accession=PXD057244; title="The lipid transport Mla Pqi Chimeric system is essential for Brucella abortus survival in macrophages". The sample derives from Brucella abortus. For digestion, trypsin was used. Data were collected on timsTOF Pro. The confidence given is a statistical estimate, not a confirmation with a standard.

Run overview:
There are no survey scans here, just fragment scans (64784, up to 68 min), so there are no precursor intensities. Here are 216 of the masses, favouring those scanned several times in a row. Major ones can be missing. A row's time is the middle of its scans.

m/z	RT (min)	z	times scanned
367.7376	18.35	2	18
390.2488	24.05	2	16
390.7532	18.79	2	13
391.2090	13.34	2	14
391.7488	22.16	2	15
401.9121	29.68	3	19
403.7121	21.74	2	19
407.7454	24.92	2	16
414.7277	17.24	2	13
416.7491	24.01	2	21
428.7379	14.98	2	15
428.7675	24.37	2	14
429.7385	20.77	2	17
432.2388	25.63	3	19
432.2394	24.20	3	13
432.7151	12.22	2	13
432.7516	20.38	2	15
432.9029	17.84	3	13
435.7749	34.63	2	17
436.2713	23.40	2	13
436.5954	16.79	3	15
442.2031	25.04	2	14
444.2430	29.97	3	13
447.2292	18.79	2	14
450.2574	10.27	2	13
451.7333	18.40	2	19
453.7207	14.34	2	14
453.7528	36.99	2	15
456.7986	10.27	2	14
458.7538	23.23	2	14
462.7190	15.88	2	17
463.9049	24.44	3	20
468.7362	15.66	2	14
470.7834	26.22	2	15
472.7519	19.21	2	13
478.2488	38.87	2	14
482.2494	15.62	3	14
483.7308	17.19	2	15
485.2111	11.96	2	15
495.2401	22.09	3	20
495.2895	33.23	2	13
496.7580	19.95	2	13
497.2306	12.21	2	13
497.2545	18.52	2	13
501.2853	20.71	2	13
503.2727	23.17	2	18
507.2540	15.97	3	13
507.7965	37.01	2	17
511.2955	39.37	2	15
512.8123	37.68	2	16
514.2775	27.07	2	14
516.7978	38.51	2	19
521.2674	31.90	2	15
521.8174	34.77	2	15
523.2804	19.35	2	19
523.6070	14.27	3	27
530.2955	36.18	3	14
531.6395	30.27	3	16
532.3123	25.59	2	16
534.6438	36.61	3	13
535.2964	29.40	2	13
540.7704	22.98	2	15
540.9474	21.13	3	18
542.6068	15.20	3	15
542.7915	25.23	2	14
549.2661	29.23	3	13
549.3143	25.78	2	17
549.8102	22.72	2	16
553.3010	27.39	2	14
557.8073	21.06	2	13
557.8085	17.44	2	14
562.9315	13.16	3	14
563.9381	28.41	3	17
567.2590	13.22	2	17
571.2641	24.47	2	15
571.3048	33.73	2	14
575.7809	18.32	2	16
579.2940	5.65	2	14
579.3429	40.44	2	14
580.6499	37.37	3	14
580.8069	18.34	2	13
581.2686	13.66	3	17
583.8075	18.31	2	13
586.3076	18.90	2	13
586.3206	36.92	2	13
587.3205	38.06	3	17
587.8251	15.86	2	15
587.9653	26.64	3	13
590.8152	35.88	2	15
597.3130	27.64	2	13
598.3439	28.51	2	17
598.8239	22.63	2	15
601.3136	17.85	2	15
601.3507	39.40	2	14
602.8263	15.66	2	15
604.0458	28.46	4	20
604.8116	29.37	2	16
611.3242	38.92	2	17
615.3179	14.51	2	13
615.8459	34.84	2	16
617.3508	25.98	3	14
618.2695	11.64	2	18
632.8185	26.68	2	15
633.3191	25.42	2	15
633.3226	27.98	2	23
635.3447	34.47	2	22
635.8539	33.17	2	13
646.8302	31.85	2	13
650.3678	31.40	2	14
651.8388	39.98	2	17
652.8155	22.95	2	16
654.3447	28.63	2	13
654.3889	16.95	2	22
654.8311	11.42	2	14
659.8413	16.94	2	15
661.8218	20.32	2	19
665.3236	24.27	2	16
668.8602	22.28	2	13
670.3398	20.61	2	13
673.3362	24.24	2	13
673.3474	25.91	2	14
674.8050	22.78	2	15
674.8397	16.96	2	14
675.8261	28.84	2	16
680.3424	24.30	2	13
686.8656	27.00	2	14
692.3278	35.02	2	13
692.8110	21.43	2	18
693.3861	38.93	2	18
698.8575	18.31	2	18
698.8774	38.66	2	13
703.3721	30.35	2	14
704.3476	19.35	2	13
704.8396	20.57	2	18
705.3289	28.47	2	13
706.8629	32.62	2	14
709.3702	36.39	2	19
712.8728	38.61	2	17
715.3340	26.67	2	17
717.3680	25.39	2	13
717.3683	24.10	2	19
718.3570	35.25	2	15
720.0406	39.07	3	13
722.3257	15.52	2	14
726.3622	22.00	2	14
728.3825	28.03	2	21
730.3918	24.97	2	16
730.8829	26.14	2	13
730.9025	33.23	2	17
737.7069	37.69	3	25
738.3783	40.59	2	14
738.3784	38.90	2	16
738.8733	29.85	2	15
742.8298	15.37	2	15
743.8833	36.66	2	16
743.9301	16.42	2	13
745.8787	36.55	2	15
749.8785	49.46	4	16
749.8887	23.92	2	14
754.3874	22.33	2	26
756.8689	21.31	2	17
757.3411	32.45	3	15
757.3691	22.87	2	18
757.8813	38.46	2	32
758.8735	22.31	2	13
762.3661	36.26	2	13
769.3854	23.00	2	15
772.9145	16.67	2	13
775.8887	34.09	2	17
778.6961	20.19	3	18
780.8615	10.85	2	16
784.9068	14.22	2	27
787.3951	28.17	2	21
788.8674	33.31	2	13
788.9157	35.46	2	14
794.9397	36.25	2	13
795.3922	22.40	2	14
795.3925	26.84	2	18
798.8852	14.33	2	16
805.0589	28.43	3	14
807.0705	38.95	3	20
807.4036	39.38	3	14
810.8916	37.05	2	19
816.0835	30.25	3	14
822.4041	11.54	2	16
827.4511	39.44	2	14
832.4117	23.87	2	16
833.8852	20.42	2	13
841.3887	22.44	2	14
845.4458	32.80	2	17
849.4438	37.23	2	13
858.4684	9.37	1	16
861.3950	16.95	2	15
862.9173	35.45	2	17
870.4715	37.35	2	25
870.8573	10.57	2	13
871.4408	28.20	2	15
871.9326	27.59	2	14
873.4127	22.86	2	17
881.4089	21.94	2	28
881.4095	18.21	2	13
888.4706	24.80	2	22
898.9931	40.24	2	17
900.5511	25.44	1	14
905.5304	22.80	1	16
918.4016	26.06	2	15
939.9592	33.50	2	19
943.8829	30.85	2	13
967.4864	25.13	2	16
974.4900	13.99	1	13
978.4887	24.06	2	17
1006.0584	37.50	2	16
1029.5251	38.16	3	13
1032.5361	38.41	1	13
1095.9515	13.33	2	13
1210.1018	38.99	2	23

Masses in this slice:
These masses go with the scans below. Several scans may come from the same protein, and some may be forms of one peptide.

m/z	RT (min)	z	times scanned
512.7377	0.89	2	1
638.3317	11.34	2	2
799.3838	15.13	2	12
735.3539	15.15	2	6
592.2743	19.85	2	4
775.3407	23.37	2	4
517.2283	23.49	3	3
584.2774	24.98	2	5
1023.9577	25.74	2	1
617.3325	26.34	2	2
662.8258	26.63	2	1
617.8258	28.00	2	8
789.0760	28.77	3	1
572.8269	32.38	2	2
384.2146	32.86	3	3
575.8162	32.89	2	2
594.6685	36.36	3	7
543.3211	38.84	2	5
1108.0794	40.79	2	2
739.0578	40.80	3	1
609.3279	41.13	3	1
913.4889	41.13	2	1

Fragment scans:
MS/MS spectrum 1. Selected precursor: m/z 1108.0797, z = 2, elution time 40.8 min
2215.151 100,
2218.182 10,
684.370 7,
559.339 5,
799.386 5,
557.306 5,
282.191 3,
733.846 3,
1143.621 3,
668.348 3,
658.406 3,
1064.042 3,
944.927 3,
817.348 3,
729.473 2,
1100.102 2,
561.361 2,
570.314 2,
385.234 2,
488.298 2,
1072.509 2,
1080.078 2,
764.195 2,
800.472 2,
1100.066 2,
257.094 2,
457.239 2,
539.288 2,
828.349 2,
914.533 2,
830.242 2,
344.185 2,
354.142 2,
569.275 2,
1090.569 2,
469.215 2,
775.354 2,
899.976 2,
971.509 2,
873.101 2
Marked peaks:
- y4, 488.30
- y5 +A, 559.34
- y6 +V, 658.41
- y8 +AA, 800.47
- y9 +N, 914.53
- y12 +SAA, 1143.62
- b8, 684.37
- b9 +D, 799.39
- b12 +TTA, 1072.51
Top candidate: GVGAVSNVDTTASAANAAVALVEK
Assignment confidence: probable
Protein: Uncharacterized protein (BruAb1_1095, Q57D48)

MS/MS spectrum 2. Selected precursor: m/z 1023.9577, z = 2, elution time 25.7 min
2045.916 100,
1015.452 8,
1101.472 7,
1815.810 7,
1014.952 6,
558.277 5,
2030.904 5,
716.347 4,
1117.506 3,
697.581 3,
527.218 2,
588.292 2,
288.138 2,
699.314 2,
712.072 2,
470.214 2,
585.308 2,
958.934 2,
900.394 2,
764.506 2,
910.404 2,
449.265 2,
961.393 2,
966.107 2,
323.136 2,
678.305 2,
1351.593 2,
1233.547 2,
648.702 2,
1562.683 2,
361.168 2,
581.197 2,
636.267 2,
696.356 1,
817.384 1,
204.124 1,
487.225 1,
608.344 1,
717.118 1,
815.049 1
Marked peaks: -
Top candidate: unassigned

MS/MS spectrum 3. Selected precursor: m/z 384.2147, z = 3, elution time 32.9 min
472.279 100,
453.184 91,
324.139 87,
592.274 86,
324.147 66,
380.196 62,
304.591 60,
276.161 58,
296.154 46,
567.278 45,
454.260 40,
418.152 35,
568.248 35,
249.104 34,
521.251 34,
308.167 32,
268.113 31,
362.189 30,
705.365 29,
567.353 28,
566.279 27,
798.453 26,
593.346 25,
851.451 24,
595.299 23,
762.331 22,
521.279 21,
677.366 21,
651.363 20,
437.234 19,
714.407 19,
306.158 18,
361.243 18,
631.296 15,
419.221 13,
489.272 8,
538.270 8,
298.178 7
Marked peaks:
- y4, 472.28
- y6 +EL, 714.41
- y7 +H, 851.45
- b3 +LWH, 437.23
- b4 +E, 566.28
- y4-H2O, 454.26
- y5-H2O, 567.35
- b3-H2O, 419.22
Top candidate: LWHELPDIK
Assignment confidence: secure
Protein: Succinate dehydrogenase flavoprotein subunit (sdhA, Q57AZ4)

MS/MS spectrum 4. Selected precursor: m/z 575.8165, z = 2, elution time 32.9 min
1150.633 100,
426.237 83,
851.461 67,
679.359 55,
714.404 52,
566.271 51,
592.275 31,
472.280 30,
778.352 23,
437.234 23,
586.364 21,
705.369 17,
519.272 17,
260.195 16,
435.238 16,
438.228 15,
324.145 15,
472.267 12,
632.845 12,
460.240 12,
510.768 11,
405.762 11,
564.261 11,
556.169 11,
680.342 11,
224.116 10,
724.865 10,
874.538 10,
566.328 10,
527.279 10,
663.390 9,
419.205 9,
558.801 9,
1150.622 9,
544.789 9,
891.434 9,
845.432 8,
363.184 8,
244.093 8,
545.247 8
The same neutral mass as scan 3, in a different charge state and at about the same time. The peaks in common include that scan's b3, b4, y4, y6 and y7.
Marked peaks:
- y2 +IK, 260.20
- y4 +PD, 472.28
- y6 +EL, 714.40
- y7 +H, 851.46
- y7²⁺, 426.24
- y8²⁺ +W, 519.27
- b3 +LWH, 437.23
- b4 +E, 566.27
- b5 +L, 679.36
- b7 +PD, 891.43
- y8-NH3²⁺, 510.77
- precursor, 1150.62
- int WH, 324.15
Top candidate: LWHELPDIK
Assignment confidence: secure
Protein: Succinate dehydrogenase flavoprotein subunit (sdhA, Q57AZ4)

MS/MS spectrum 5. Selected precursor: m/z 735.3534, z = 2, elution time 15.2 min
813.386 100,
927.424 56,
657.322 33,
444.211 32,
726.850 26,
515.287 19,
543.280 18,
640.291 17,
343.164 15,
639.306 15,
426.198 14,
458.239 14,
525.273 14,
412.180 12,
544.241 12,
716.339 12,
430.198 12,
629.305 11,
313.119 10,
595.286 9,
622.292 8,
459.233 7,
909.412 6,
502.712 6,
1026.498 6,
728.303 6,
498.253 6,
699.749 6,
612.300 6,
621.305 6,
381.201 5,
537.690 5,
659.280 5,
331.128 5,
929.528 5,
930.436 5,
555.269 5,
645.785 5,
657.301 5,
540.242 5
Marked peaks:
- y4, 458.24
- y6 +GN, 629.31
- y7 +S, 716.34
- y8 +P, 813.39
- y9 +N, 927.42
- y10 +V, 1026.50
- y12²⁺ +NT, 621.31
- b3 +IDN, 343.16
- b4 +T, 444.21
- b5 +V, 543.28
- b6 +N, 657.32
- y9-H2O, 909.41
- y11-H2O²⁺, 555.27
- y12-H2O²⁺, 612.30
- b4-H2O, 426.20
- b5-H2O, 525.27
- b6-H2O, 639.31
- b6-NH3, 640.29
- a5, 515.29
- precursor-NH3²⁺, 726.85
- int DNT, 331.13
- int DNTV, 430.20
Top candidate: IDNTVNPSGNPADR
Assignment confidence: secure
Protein: Uncharacterized protein (BruAb1_1095, Q57D48)

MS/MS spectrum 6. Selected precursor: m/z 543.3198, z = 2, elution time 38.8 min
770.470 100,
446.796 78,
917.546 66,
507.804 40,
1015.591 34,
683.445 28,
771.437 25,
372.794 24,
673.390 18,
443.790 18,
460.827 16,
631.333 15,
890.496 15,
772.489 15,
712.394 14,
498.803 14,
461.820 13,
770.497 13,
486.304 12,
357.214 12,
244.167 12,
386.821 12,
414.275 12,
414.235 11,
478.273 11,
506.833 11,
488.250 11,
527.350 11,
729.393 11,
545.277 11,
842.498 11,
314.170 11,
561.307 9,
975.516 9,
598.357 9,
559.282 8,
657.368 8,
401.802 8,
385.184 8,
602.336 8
Marked peaks:
- y2 +PK, 244.17
- y4 +GI, 414.28
- y5 +I, 527.35
- y7 +GV, 683.45
- y8 +S, 770.47
- y9 +F, 917.55
- y10²⁺ +P, 507.80
- b6, 559.28
- b8 +IG, 729.39
- y10-H2O²⁺, 498.80
- b4-H2O, 385.18
- int SGVI, 357.21
- int PFSGV, 488.25
Top candidate: APFSGVIGIPK
Assignment confidence: secure
Protein: Uncharacterized protein (BruAb1_1095, Q57D48)

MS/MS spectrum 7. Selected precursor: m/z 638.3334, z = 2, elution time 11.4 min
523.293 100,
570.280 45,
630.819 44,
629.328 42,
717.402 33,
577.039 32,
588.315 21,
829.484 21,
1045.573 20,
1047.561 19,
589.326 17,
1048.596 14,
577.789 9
Marked peaks:
- y5, 588.32
- y7 +LK, 829.48
- y9 +ES, 1045.57
- y9²⁺, 523.29
- precursor-H2O²⁺, 629.33
Top candidate: TEESLKQGVER
Assignment confidence: probable
Protein: Succinate dehydrogenase flavoprotein subunit (sdhA, Q57AZ4)

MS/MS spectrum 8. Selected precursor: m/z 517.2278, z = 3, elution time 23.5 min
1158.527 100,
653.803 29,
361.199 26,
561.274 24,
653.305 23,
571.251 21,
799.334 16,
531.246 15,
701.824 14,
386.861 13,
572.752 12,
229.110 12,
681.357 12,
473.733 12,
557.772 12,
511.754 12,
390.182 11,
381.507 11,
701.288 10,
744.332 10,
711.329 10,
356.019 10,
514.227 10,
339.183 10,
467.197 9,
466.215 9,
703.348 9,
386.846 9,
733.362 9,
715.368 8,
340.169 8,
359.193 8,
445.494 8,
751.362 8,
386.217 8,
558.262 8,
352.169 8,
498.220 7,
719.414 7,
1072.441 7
Marked peaks:
- y2 +WR, 361.20
- y4 +AE, 561.27
- y7²⁺ +RND, 473.73
- y8²⁺ +D, 531.25
- y9 +P, 1158.53
- y9³⁺, 386.85
- y10²⁺ +F, 653.31
- y9-NH3²⁺, 571.25
- y11-H2O²⁺, 701.82
- y10²⁺ M+1, 653.80
Top candidate: EDFPDRNDAEWR
Assignment confidence: secure
Protein: Succinate dehydrogenase flavoprotein subunit (sdhA, Q57AZ4)

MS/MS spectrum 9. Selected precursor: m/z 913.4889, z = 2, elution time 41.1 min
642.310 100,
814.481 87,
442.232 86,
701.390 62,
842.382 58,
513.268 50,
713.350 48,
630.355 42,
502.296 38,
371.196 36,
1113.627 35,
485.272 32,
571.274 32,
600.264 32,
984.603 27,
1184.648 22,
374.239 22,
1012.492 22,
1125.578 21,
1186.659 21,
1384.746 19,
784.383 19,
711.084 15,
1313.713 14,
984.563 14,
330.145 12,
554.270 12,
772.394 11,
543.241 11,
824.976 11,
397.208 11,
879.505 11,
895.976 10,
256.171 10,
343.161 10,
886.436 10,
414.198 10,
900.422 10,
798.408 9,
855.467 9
Marked peaks:
- y3 +NLK, 374.24
- y4 +Q, 502.30
- y5 +Q, 630.36
- y6 +A, 701.39
- y7 +L, 814.48
- y9 +AV, 984.60
- y10 +E, 1113.63
- y11 +A, 1184.65
- y12 +E, 1313.71
- y13 +A, 1384.75
- b4, 371.20
- b5 +A, 442.23
- b6 +A, 513.27
- b7 +E, 642.31
- b8 +A, 713.35
- b9 +E, 842.38
- b11 +AV, 1012.49
- b12 +L, 1125.58
- y4-NH3, 485.27
- int AAAE, 343.16
Top candidate: ADLAAAEAEAVLAQQNLK
Assignment confidence: secure
Protein: Uncharacterized protein (BruAb1_1095, Q57D48)

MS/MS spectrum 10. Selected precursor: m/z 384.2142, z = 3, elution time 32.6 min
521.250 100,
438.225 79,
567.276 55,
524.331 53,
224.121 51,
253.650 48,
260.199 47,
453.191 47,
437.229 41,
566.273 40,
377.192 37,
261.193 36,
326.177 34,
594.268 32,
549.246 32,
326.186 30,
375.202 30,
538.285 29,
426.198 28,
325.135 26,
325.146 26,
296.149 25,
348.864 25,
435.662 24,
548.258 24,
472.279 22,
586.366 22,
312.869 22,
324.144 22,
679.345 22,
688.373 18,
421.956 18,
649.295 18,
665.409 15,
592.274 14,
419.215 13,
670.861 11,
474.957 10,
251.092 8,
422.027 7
Same precursor as scan 3 and at about the same time. Shared peaks include that scan's b3, b4 and y4.
Marked peaks:
- y2 +IK, 260.20
- y4 +PD, 472.28
- b3 +LWH, 437.23
- b4 +E, 566.27
- b5 +L, 679.35
- b3-H2O, 419.22
- b4-H2O, 548.26
Top candidate: LWHELPDIK
Assignment confidence: probable
Protein: Succinate dehydrogenase flavoprotein subunit (sdhA, Q57AZ4)

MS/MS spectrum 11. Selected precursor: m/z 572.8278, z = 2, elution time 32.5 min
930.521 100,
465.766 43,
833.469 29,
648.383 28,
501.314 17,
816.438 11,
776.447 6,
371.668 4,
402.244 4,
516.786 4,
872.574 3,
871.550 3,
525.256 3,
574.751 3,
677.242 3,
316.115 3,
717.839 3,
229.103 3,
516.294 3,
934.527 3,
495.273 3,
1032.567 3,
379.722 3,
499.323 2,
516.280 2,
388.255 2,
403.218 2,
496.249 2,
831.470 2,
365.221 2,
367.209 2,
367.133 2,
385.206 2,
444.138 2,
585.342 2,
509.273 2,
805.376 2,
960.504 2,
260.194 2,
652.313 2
Marked peaks:
- y3 +QVR, 402.24
- y4 +V, 501.31
- y5 +F, 648.38
- y6 +Q, 776.45
- y7 +G, 833.47
- y8 +P, 930.52
- y8²⁺, 465.77
- y9²⁺ +T, 516.28
- y7-NH3, 816.44
Top candidate: LTPGQFVQVR
Assignment confidence: secure
Protein: Uncharacterized protein (BruAb1_1095, Q57D48)

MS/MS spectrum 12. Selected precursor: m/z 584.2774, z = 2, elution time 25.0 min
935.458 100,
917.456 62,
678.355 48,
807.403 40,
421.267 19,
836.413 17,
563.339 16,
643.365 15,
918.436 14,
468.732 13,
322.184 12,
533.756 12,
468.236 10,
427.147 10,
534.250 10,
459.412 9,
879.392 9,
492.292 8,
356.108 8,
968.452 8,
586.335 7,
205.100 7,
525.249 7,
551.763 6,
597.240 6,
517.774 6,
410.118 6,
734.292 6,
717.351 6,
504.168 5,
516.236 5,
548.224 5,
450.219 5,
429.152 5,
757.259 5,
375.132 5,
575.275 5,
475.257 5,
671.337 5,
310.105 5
Marked peaks:
- y2 +FR, 322.18
- y4 +AV, 492.29
- y5 +A, 563.34
- y6 +D, 678.36
- y7 +E, 807.40
- y8 +Q, 935.46
- y8²⁺, 468.24
- y9²⁺ +M, 533.76
- y4-NH3, 475.26
- y8-H2O, 917.46
- y8-NH3, 918.44
- y9-NH3²⁺, 525.25
- a2, 205.10
- precursor-H2O²⁺, 575.28
Top candidate: TMQEDAAVFR
Assignment confidence: secure
Protein: Succinate dehydrogenase flavoprotein subunit (sdhA, Q57AZ4)

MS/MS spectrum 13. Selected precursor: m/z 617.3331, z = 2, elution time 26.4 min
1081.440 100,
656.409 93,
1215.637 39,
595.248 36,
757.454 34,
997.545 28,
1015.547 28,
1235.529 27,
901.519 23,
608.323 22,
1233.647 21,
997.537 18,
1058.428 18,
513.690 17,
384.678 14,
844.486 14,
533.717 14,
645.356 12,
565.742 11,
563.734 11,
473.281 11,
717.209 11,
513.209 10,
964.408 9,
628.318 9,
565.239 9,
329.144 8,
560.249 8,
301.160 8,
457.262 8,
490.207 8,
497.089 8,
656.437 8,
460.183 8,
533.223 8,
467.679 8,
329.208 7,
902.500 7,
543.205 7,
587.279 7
Marked peaks:
- y6, 656.41
- y7 +T, 757.45
- y8 +S, 844.49
- y9 +G, 901.52
- y10 +N, 1015.55
- y10-H2O, 997.55
- b5-NH3, 460.18
- b6-H2O, 560.25
- precursor-H2O²⁺, 608.32
- precursor, 1233.65
Top candidate: FANGSTPTAVLR
Assignment confidence: probable
Protein: Succinate dehydrogenase flavoprotein subunit (sdhA, Q57AZ4)

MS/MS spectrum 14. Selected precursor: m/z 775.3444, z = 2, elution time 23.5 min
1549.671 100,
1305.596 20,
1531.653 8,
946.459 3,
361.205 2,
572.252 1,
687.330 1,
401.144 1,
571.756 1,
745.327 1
Marked peaks:
- y2 +WR, 361.21
- y7, 946.46
- y10 +FPD, 1305.60
- precursor, 1549.67
Top candidate: EDFPDRNDAEWR
Assignment confidence: probable
Protein: Succinate dehydrogenase flavoprotein subunit (sdhA, Q57AZ4)

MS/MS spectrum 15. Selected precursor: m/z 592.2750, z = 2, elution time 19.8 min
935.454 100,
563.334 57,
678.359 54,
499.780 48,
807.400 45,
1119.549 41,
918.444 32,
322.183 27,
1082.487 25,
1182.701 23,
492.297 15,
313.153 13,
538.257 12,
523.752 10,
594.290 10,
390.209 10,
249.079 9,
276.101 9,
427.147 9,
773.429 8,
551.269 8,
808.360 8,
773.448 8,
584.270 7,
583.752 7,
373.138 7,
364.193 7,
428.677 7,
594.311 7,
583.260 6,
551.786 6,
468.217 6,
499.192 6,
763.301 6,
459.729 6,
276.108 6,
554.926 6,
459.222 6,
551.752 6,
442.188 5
Relative to scan 12, the neutral mass is about 16.00 Da heavier. The peaks in common include scan 12's y2, y4, y5, y6, y7 and y8.
Marked peaks:
- y2 +FR, 322.18
- y4 +AV, 492.30
- y5 +A, 563.33
- y6 +D, 678.36
- y7 +E, 807.40
- y8 +Q, 935.45
- y9 +M(+15.99), 1082.49
- b7, 763.30
- y8-NH3, 918.44
- y8-H2O²⁺, 459.22
- b3-CH4SO, 313.15
- precursor-H2O²⁺, 583.26
- precursor-NH3²⁺, 583.75
- int M(+15.99)Q, 276.10
- int QED, 373.14
Top candidate: TM(+15.99)QEDAAVFR
Assignment confidence: secure
Protein: Succinate dehydrogenase flavoprotein subunit (sdhA, Q57AZ4)

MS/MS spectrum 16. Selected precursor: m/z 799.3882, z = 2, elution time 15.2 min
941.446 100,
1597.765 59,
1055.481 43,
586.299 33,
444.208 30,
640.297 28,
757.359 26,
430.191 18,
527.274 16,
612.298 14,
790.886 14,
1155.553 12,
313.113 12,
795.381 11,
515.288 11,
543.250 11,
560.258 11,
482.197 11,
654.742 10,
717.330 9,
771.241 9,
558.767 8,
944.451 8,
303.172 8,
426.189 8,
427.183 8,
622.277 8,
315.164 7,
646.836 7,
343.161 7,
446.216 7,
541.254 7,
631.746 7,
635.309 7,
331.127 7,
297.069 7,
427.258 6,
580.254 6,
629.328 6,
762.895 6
Relative to scan 5, this peptide measures about 128.07 Da heavier. Shared peaks include scan 5's b3 and b4. Moved by the same mass: scan 5's y4 to 586.30 (y5 here), y6 to 757.36 (y7 here), y8 to 941.45 (y9 here), y9 to 1055.48 (y10 here).
Marked peaks:
- y2 +RQ, 303.17
- y5 +PAD, 586.30
- y7 +GN, 757.36
- y9 +PS, 941.45
- y10 +N, 1055.48
- b3 +IDN, 343.16
- b4 +T, 444.21
- b4-NH3, 427.18
- b6-NH3, 640.30
- b14-H2O²⁺, 717.33
- a3, 315.16
- precursor, 1597.77
- int DNT-H2O, 313.11
- int DNT, 331.13
- int DNTV, 430.19
Top candidate: IDNTVNPSGNPADRQ
Assignment confidence: secure
Protein: Uncharacterized protein (BruAb1_1095, Q57D48)

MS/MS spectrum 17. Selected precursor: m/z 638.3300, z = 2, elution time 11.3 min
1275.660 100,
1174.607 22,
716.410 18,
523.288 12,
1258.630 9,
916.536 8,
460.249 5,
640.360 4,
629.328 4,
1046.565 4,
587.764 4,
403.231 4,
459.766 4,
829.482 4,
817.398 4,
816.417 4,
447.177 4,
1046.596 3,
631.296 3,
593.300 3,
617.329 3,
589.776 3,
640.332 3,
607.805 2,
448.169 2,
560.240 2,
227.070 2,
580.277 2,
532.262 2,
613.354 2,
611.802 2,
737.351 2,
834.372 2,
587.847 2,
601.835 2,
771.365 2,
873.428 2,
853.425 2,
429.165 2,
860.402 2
Marked peaks:
- y3 +VER, 403.23
- y4 +G, 460.25
- y6 +KQ, 716.41
- y7 +L, 829.48
- y8 +S, 916.54
- y9²⁺ +E, 523.29
- y10 +E, 1174.61
- b4, 447.18
- b7 +LKQ, 816.42
- b8 +G, 873.43
- b4-H2O, 429.17
- precursor-H2O²⁺, 629.33
- precursor, 1275.66
Top candidate: TEESLKQGVER
Assignment confidence: secure
Protein: Succinate dehydrogenase flavoprotein subunit (sdhA, Q57AZ4)

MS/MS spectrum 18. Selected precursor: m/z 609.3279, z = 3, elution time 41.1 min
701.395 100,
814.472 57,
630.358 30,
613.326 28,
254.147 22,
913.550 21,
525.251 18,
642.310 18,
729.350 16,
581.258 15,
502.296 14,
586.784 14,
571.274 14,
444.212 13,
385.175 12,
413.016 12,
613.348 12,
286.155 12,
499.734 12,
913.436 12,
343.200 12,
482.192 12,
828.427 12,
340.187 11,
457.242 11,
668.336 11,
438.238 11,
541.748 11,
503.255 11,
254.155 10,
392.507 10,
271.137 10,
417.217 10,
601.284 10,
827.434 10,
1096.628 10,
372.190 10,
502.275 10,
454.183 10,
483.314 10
The same neutral mass as scan 9, in a different charge state and at about the same time. Shared peaks include scan 9's b7, y4, y5, y6 and y7.
Marked peaks:
- y4, 502.30
- y5 +Q, 630.36
- y6 +A, 701.40
- y7 +L, 814.47
- y8 +V, 913.55
- b7, 642.31
- b10 +AEA, 913.44
- y5-NH3, 613.33
Top candidate: ADLAAAEAEAVLAQQNLK
Assignment confidence: probable
Protein: Uncharacterized protein (BruAb1_1095, Q57D48)

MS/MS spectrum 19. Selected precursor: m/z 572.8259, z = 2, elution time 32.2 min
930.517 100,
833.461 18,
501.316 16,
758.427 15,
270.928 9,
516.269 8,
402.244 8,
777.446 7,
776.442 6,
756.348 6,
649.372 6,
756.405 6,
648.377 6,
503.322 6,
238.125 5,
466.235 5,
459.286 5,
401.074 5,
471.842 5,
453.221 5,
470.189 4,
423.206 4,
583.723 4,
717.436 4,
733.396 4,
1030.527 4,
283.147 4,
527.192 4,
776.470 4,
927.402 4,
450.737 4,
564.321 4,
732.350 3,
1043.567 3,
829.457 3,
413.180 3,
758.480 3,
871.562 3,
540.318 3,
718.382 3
The same precursor as scan 11 and at about the same time. Shared peaks include that scan's y3, y4, y5, y6, y7 and y8.
Marked peaks:
- y3 +QVR, 402.24
- y4 +V, 501.32
- y5 +F, 648.38
- y6 +Q, 776.44
- y7 +G, 833.46
- y8 +P, 930.52
- precursor-NH3²⁺, 564.32
Top candidate: LTPGQFVQVR
Assignment confidence: secure
Protein: Uncharacterized protein (BruAb1_1095, Q57D48)

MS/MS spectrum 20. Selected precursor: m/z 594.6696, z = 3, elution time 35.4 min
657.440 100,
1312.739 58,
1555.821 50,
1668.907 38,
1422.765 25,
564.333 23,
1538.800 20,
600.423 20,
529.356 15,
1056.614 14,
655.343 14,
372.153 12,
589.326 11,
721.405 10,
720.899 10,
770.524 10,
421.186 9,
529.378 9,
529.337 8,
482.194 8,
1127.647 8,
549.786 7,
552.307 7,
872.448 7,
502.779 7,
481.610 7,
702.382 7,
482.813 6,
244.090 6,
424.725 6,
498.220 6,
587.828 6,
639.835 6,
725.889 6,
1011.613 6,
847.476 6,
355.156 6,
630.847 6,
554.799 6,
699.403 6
Marked peaks: -
Top candidate: unassigned

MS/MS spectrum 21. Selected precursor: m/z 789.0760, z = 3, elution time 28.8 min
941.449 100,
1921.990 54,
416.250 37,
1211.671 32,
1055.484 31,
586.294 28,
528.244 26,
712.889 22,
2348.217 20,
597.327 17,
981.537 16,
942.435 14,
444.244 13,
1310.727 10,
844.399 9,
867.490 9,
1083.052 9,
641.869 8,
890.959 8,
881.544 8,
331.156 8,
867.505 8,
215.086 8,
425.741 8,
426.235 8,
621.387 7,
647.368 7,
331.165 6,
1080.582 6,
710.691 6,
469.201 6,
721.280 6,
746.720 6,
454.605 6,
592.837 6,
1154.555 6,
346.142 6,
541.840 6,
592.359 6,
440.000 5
Compared with scan 16, the neutral mass is about 767.44 Da heavier. The peaks in common include scan 16's y5, y9 and y10. Moved by the same mass: that scan's b4 to 1211.67 (b12 here).
Marked peaks:
- y5, 586.29
- y8 +SGN, 844.40
- y9 +P, 941.45
- y10 +N, 1055.48
- y10²⁺, 528.24
- y11 +V, 1154.56
- y18, 1921.99
- y21²⁺ +SGV, 1083.05
- b5, 444.24
- b9, 881.54
- b12 +DNT, 1211.67
- b13 +V, 1310.73
- b14²⁺ +N, 712.89
- b5-H2O, 426.24
- b12-H2O²⁺, 597.33
- a5, 416.25
Top candidate: LSSGVPVKIDNTVNPSGNPADRQ
Assignment confidence: probable
Protein: Uncharacterized protein (BruAb1_1095, Q57D48)

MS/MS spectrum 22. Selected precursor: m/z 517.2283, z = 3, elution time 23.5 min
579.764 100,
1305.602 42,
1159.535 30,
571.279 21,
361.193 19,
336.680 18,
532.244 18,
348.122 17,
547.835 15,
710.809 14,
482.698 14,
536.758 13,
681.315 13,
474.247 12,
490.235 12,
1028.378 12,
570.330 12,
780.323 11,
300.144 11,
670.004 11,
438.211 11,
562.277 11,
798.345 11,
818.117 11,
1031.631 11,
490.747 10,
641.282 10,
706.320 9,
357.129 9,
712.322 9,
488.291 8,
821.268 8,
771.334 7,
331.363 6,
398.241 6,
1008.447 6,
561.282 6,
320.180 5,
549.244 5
Marked peaks:
- y2 +WR, 361.19
- y3 +E, 490.24
- y4 +A, 561.28
- y9²⁺, 579.76
- y10 +F, 1305.60
- y11²⁺ +D, 710.81
Top candidate: EDFPDRNDAEWR
Assignment confidence: secure
Protein: Succinate dehydrogenase flavoprotein subunit (sdhA, Q57AZ4)

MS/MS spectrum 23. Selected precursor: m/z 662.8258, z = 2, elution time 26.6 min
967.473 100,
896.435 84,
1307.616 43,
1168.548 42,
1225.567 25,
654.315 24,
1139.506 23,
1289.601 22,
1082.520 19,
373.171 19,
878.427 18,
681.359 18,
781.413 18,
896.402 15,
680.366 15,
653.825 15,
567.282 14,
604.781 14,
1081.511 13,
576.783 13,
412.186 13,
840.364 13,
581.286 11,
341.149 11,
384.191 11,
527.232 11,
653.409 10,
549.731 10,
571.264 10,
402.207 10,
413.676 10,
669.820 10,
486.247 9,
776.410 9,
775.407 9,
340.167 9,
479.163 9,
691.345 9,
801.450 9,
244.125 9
Marked peaks:
- y5, 567.28
- y6 +L, 680.37
- y7 +T, 781.41
- y8 +D, 896.44
- y9 +A, 967.47
- y10 +N, 1081.51
- y11 +S, 1168.55
- y12 +G, 1225.57
- b3 +VGS, 244.13
- y8-H2O, 878.43
- y12-NH3²⁺, 604.78
- b4-H2O, 340.17
- b4-NH3, 341.15
- b5-NH3, 412.19
- precursor-H2O²⁺, 653.83
- precursor-NH3²⁺, 654.32
Top candidate: VGSNADTLDFTGK
Assignment confidence: secure
Protein: Uncharacterized protein (BruAb1_1095, Q57D48)

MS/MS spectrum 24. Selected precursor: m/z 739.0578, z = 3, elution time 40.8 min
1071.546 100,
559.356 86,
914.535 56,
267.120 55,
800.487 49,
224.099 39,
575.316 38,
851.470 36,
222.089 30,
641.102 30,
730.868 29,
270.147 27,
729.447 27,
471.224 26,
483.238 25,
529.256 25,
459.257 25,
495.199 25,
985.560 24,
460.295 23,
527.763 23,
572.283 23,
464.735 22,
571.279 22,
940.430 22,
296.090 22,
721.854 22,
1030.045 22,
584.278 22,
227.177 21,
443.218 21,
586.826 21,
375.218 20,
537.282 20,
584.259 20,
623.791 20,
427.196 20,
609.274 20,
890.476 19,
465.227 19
Marked peaks:
- y3 +VEK, 375.22
- y5 +AL, 559.36
- y7 +AV, 729.45
- y8 +A, 800.49
- y9 +N, 914.54
- y10 +A, 985.56
- y22²⁺, 1030.05
Top candidate: GVGAVSNVDTTASAANAAVALVEK
Assignment confidence: probable
Protein: Uncharacterized protein (BruAb1_1095, Q57D48)

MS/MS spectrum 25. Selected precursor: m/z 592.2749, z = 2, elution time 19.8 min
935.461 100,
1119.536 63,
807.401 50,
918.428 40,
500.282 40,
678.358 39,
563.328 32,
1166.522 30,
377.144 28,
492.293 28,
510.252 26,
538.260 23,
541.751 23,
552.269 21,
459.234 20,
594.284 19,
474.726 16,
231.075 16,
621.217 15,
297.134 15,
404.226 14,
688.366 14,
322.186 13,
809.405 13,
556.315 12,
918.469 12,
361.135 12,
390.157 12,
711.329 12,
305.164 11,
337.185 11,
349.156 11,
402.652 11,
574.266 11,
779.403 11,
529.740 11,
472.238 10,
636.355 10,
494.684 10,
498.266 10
Same precursor as scan 15 and at about the same time. Shared peaks include scan 15's y2, y4, y5, y6, y7 and y8.
Marked peaks:
- y2 +FR, 322.19
- y4 +AV, 492.29
- y5 +A, 563.33
- y6 +D, 678.36
- y7 +E, 807.40
- y8 +Q, 935.46
- y9²⁺ +M(+15.99), 541.75
- b3 +TM(+15.99)Q, 377.14
- b5 +ED, 621.22
- y2-NH3, 305.16
- y3-NH3, 404.23
- y8-NH3, 918.43
- y8-H2O²⁺, 459.23
- a3, 349.16
Top candidate: TM(+15.99)QEDAAVFR
Assignment confidence: secure
Protein: Succinate dehydrogenase flavoprotein subunit (sdhA, Q57AZ4)

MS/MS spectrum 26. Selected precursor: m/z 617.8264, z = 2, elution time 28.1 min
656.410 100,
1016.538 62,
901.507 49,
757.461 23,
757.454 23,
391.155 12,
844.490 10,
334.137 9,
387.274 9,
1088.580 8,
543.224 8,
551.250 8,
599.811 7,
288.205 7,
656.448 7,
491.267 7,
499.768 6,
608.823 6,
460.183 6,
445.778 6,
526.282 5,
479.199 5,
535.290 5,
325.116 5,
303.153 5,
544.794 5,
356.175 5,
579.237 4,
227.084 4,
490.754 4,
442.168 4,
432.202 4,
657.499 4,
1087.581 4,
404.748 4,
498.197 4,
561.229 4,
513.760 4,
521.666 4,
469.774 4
Against scan 13, this peptide measures about 0.99 Da heavier. Recurring here: that scan's y6, y7, y8 and y9. Shifted by that mass: scan 13's y10 to 1016.54.
Marked peaks:
- y2 +LR, 288.21
- y3 +V, 387.27
- y6 +PTA, 656.41
- y7 +T, 757.45
- y8 +S, 844.49
- y9 +G, 901.51
- y10 +N(+0.98), 1016.54
- y11 +A, 1087.58
- b3 +FAN(+0.98), 334.14
- b4 +G, 391.16
- b6 +ST, 579.24
- y10-H2O²⁺, 499.77
- y11-H2O²⁺, 535.29
- b5-H2O, 460.18
- b6-H2O, 561.23
- a6, 551.25
- precursor-H2O²⁺, 608.82
Top candidate: FAN(+0.98)GSTPTAVLR
Assignment confidence: secure
Protein: Succinate dehydrogenase flavoprotein subunit (sdhA, Q57AZ4)

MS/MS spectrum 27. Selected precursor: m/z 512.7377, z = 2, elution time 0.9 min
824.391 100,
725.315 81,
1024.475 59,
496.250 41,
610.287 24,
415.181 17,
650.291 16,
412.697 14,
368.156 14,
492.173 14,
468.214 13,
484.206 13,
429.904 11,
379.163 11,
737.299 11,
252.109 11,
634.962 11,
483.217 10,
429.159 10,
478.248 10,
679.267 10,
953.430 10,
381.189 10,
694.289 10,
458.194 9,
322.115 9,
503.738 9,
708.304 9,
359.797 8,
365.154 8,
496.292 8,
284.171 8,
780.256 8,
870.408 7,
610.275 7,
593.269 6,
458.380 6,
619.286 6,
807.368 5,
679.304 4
Marked peaks:
- y2 +HK, 284.17
- y4 +PD, 496.25
- y5 +N, 610.29
- y6 +D, 725.32
- y7 +V, 824.39
- y7²⁺, 412.70
- y8 +E, 953.43
- b4, 415.18
- y3-H2O, 381.19
- y5-NH3, 593.27
- y7-NH3, 807.37
- y8-H2O²⁺, 468.21
Top candidate: AEVDNPDHK
Assignment confidence: secure
Protein: Uncharacterized protein (BruAb1_1095, Q57D48)

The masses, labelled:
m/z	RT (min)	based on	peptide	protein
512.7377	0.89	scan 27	AEVDNPDHK	Uncharacterized protein (Q57D48)
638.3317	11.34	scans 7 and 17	TEESLKQGVER	sdhA
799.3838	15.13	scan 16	IDNTVNPSGNPADRQ	Uncharacterized protein (Q57D48)
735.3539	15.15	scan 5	IDNTVNPSGNPADR	Uncharacterized protein (Q57D48)
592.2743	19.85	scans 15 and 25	TM(+15.99)QEDAAVFR	sdhA
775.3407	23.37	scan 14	EDFPDRNDAEWR	sdhA
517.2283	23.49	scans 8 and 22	EDFPDRNDAEWR	sdhA
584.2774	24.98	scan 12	TMQEDAAVFR	sdhA
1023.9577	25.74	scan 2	not assigned	-
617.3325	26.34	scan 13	FANGSTPTAVLR	sdhA
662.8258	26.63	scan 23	VGSNADTLDFTGK	Uncharacterized protein (Q57D48)
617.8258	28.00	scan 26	FAN(+0.98)GSTPTAVLR	sdhA
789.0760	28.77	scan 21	LSSGVPVKIDNTVNPSGNPADRQ	Uncharacterized protein (Q57D48)
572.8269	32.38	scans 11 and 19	LTPGQFVQVR	Uncharacterized protein (Q57D48)
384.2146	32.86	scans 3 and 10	LWHELPDIK	sdhA
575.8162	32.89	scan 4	LWHELPDIK	sdhA
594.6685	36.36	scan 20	not assigned	-
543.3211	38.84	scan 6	APFSGVIGIPK	Uncharacterized protein (Q57D48)
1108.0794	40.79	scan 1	GVGAVSNVDTTASAANAAVALVEK	Uncharacterized protein (Q57D48)
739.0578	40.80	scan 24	GVGAVSNVDTTASAANAAVALVEK	Uncharacterized protein (Q57D48)
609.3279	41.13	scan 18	ADLAAAEAEAVLAQQNLK	Uncharacterized protein (Q57D48)
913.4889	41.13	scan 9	ADLAAAEAEAVLAQQNLK	Uncharacterized protein (Q57D48)

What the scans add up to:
- Scans 1, 5, 6, 9, 11, 16, 18, 19, 21, 23, 24 and 27: 9 peptides of Uncharacterized protein (BruAb1_1095, Q57D48). These scans cover residues 107-124, 133-156, 168-178, 222-234, 253-271 and 360-382 of its 382 residues.
- Scans 3, 4, 7, 8, 10, 12, 13, 14, 15, 17, 22, 25 and 26: 5 peptides of Succinate dehydrogenase flavoprotein subunit (sdhA, Q57AZ4). These scans cover residues 463-474, 480-500, 504-512 and 557-568 of its 613 residues.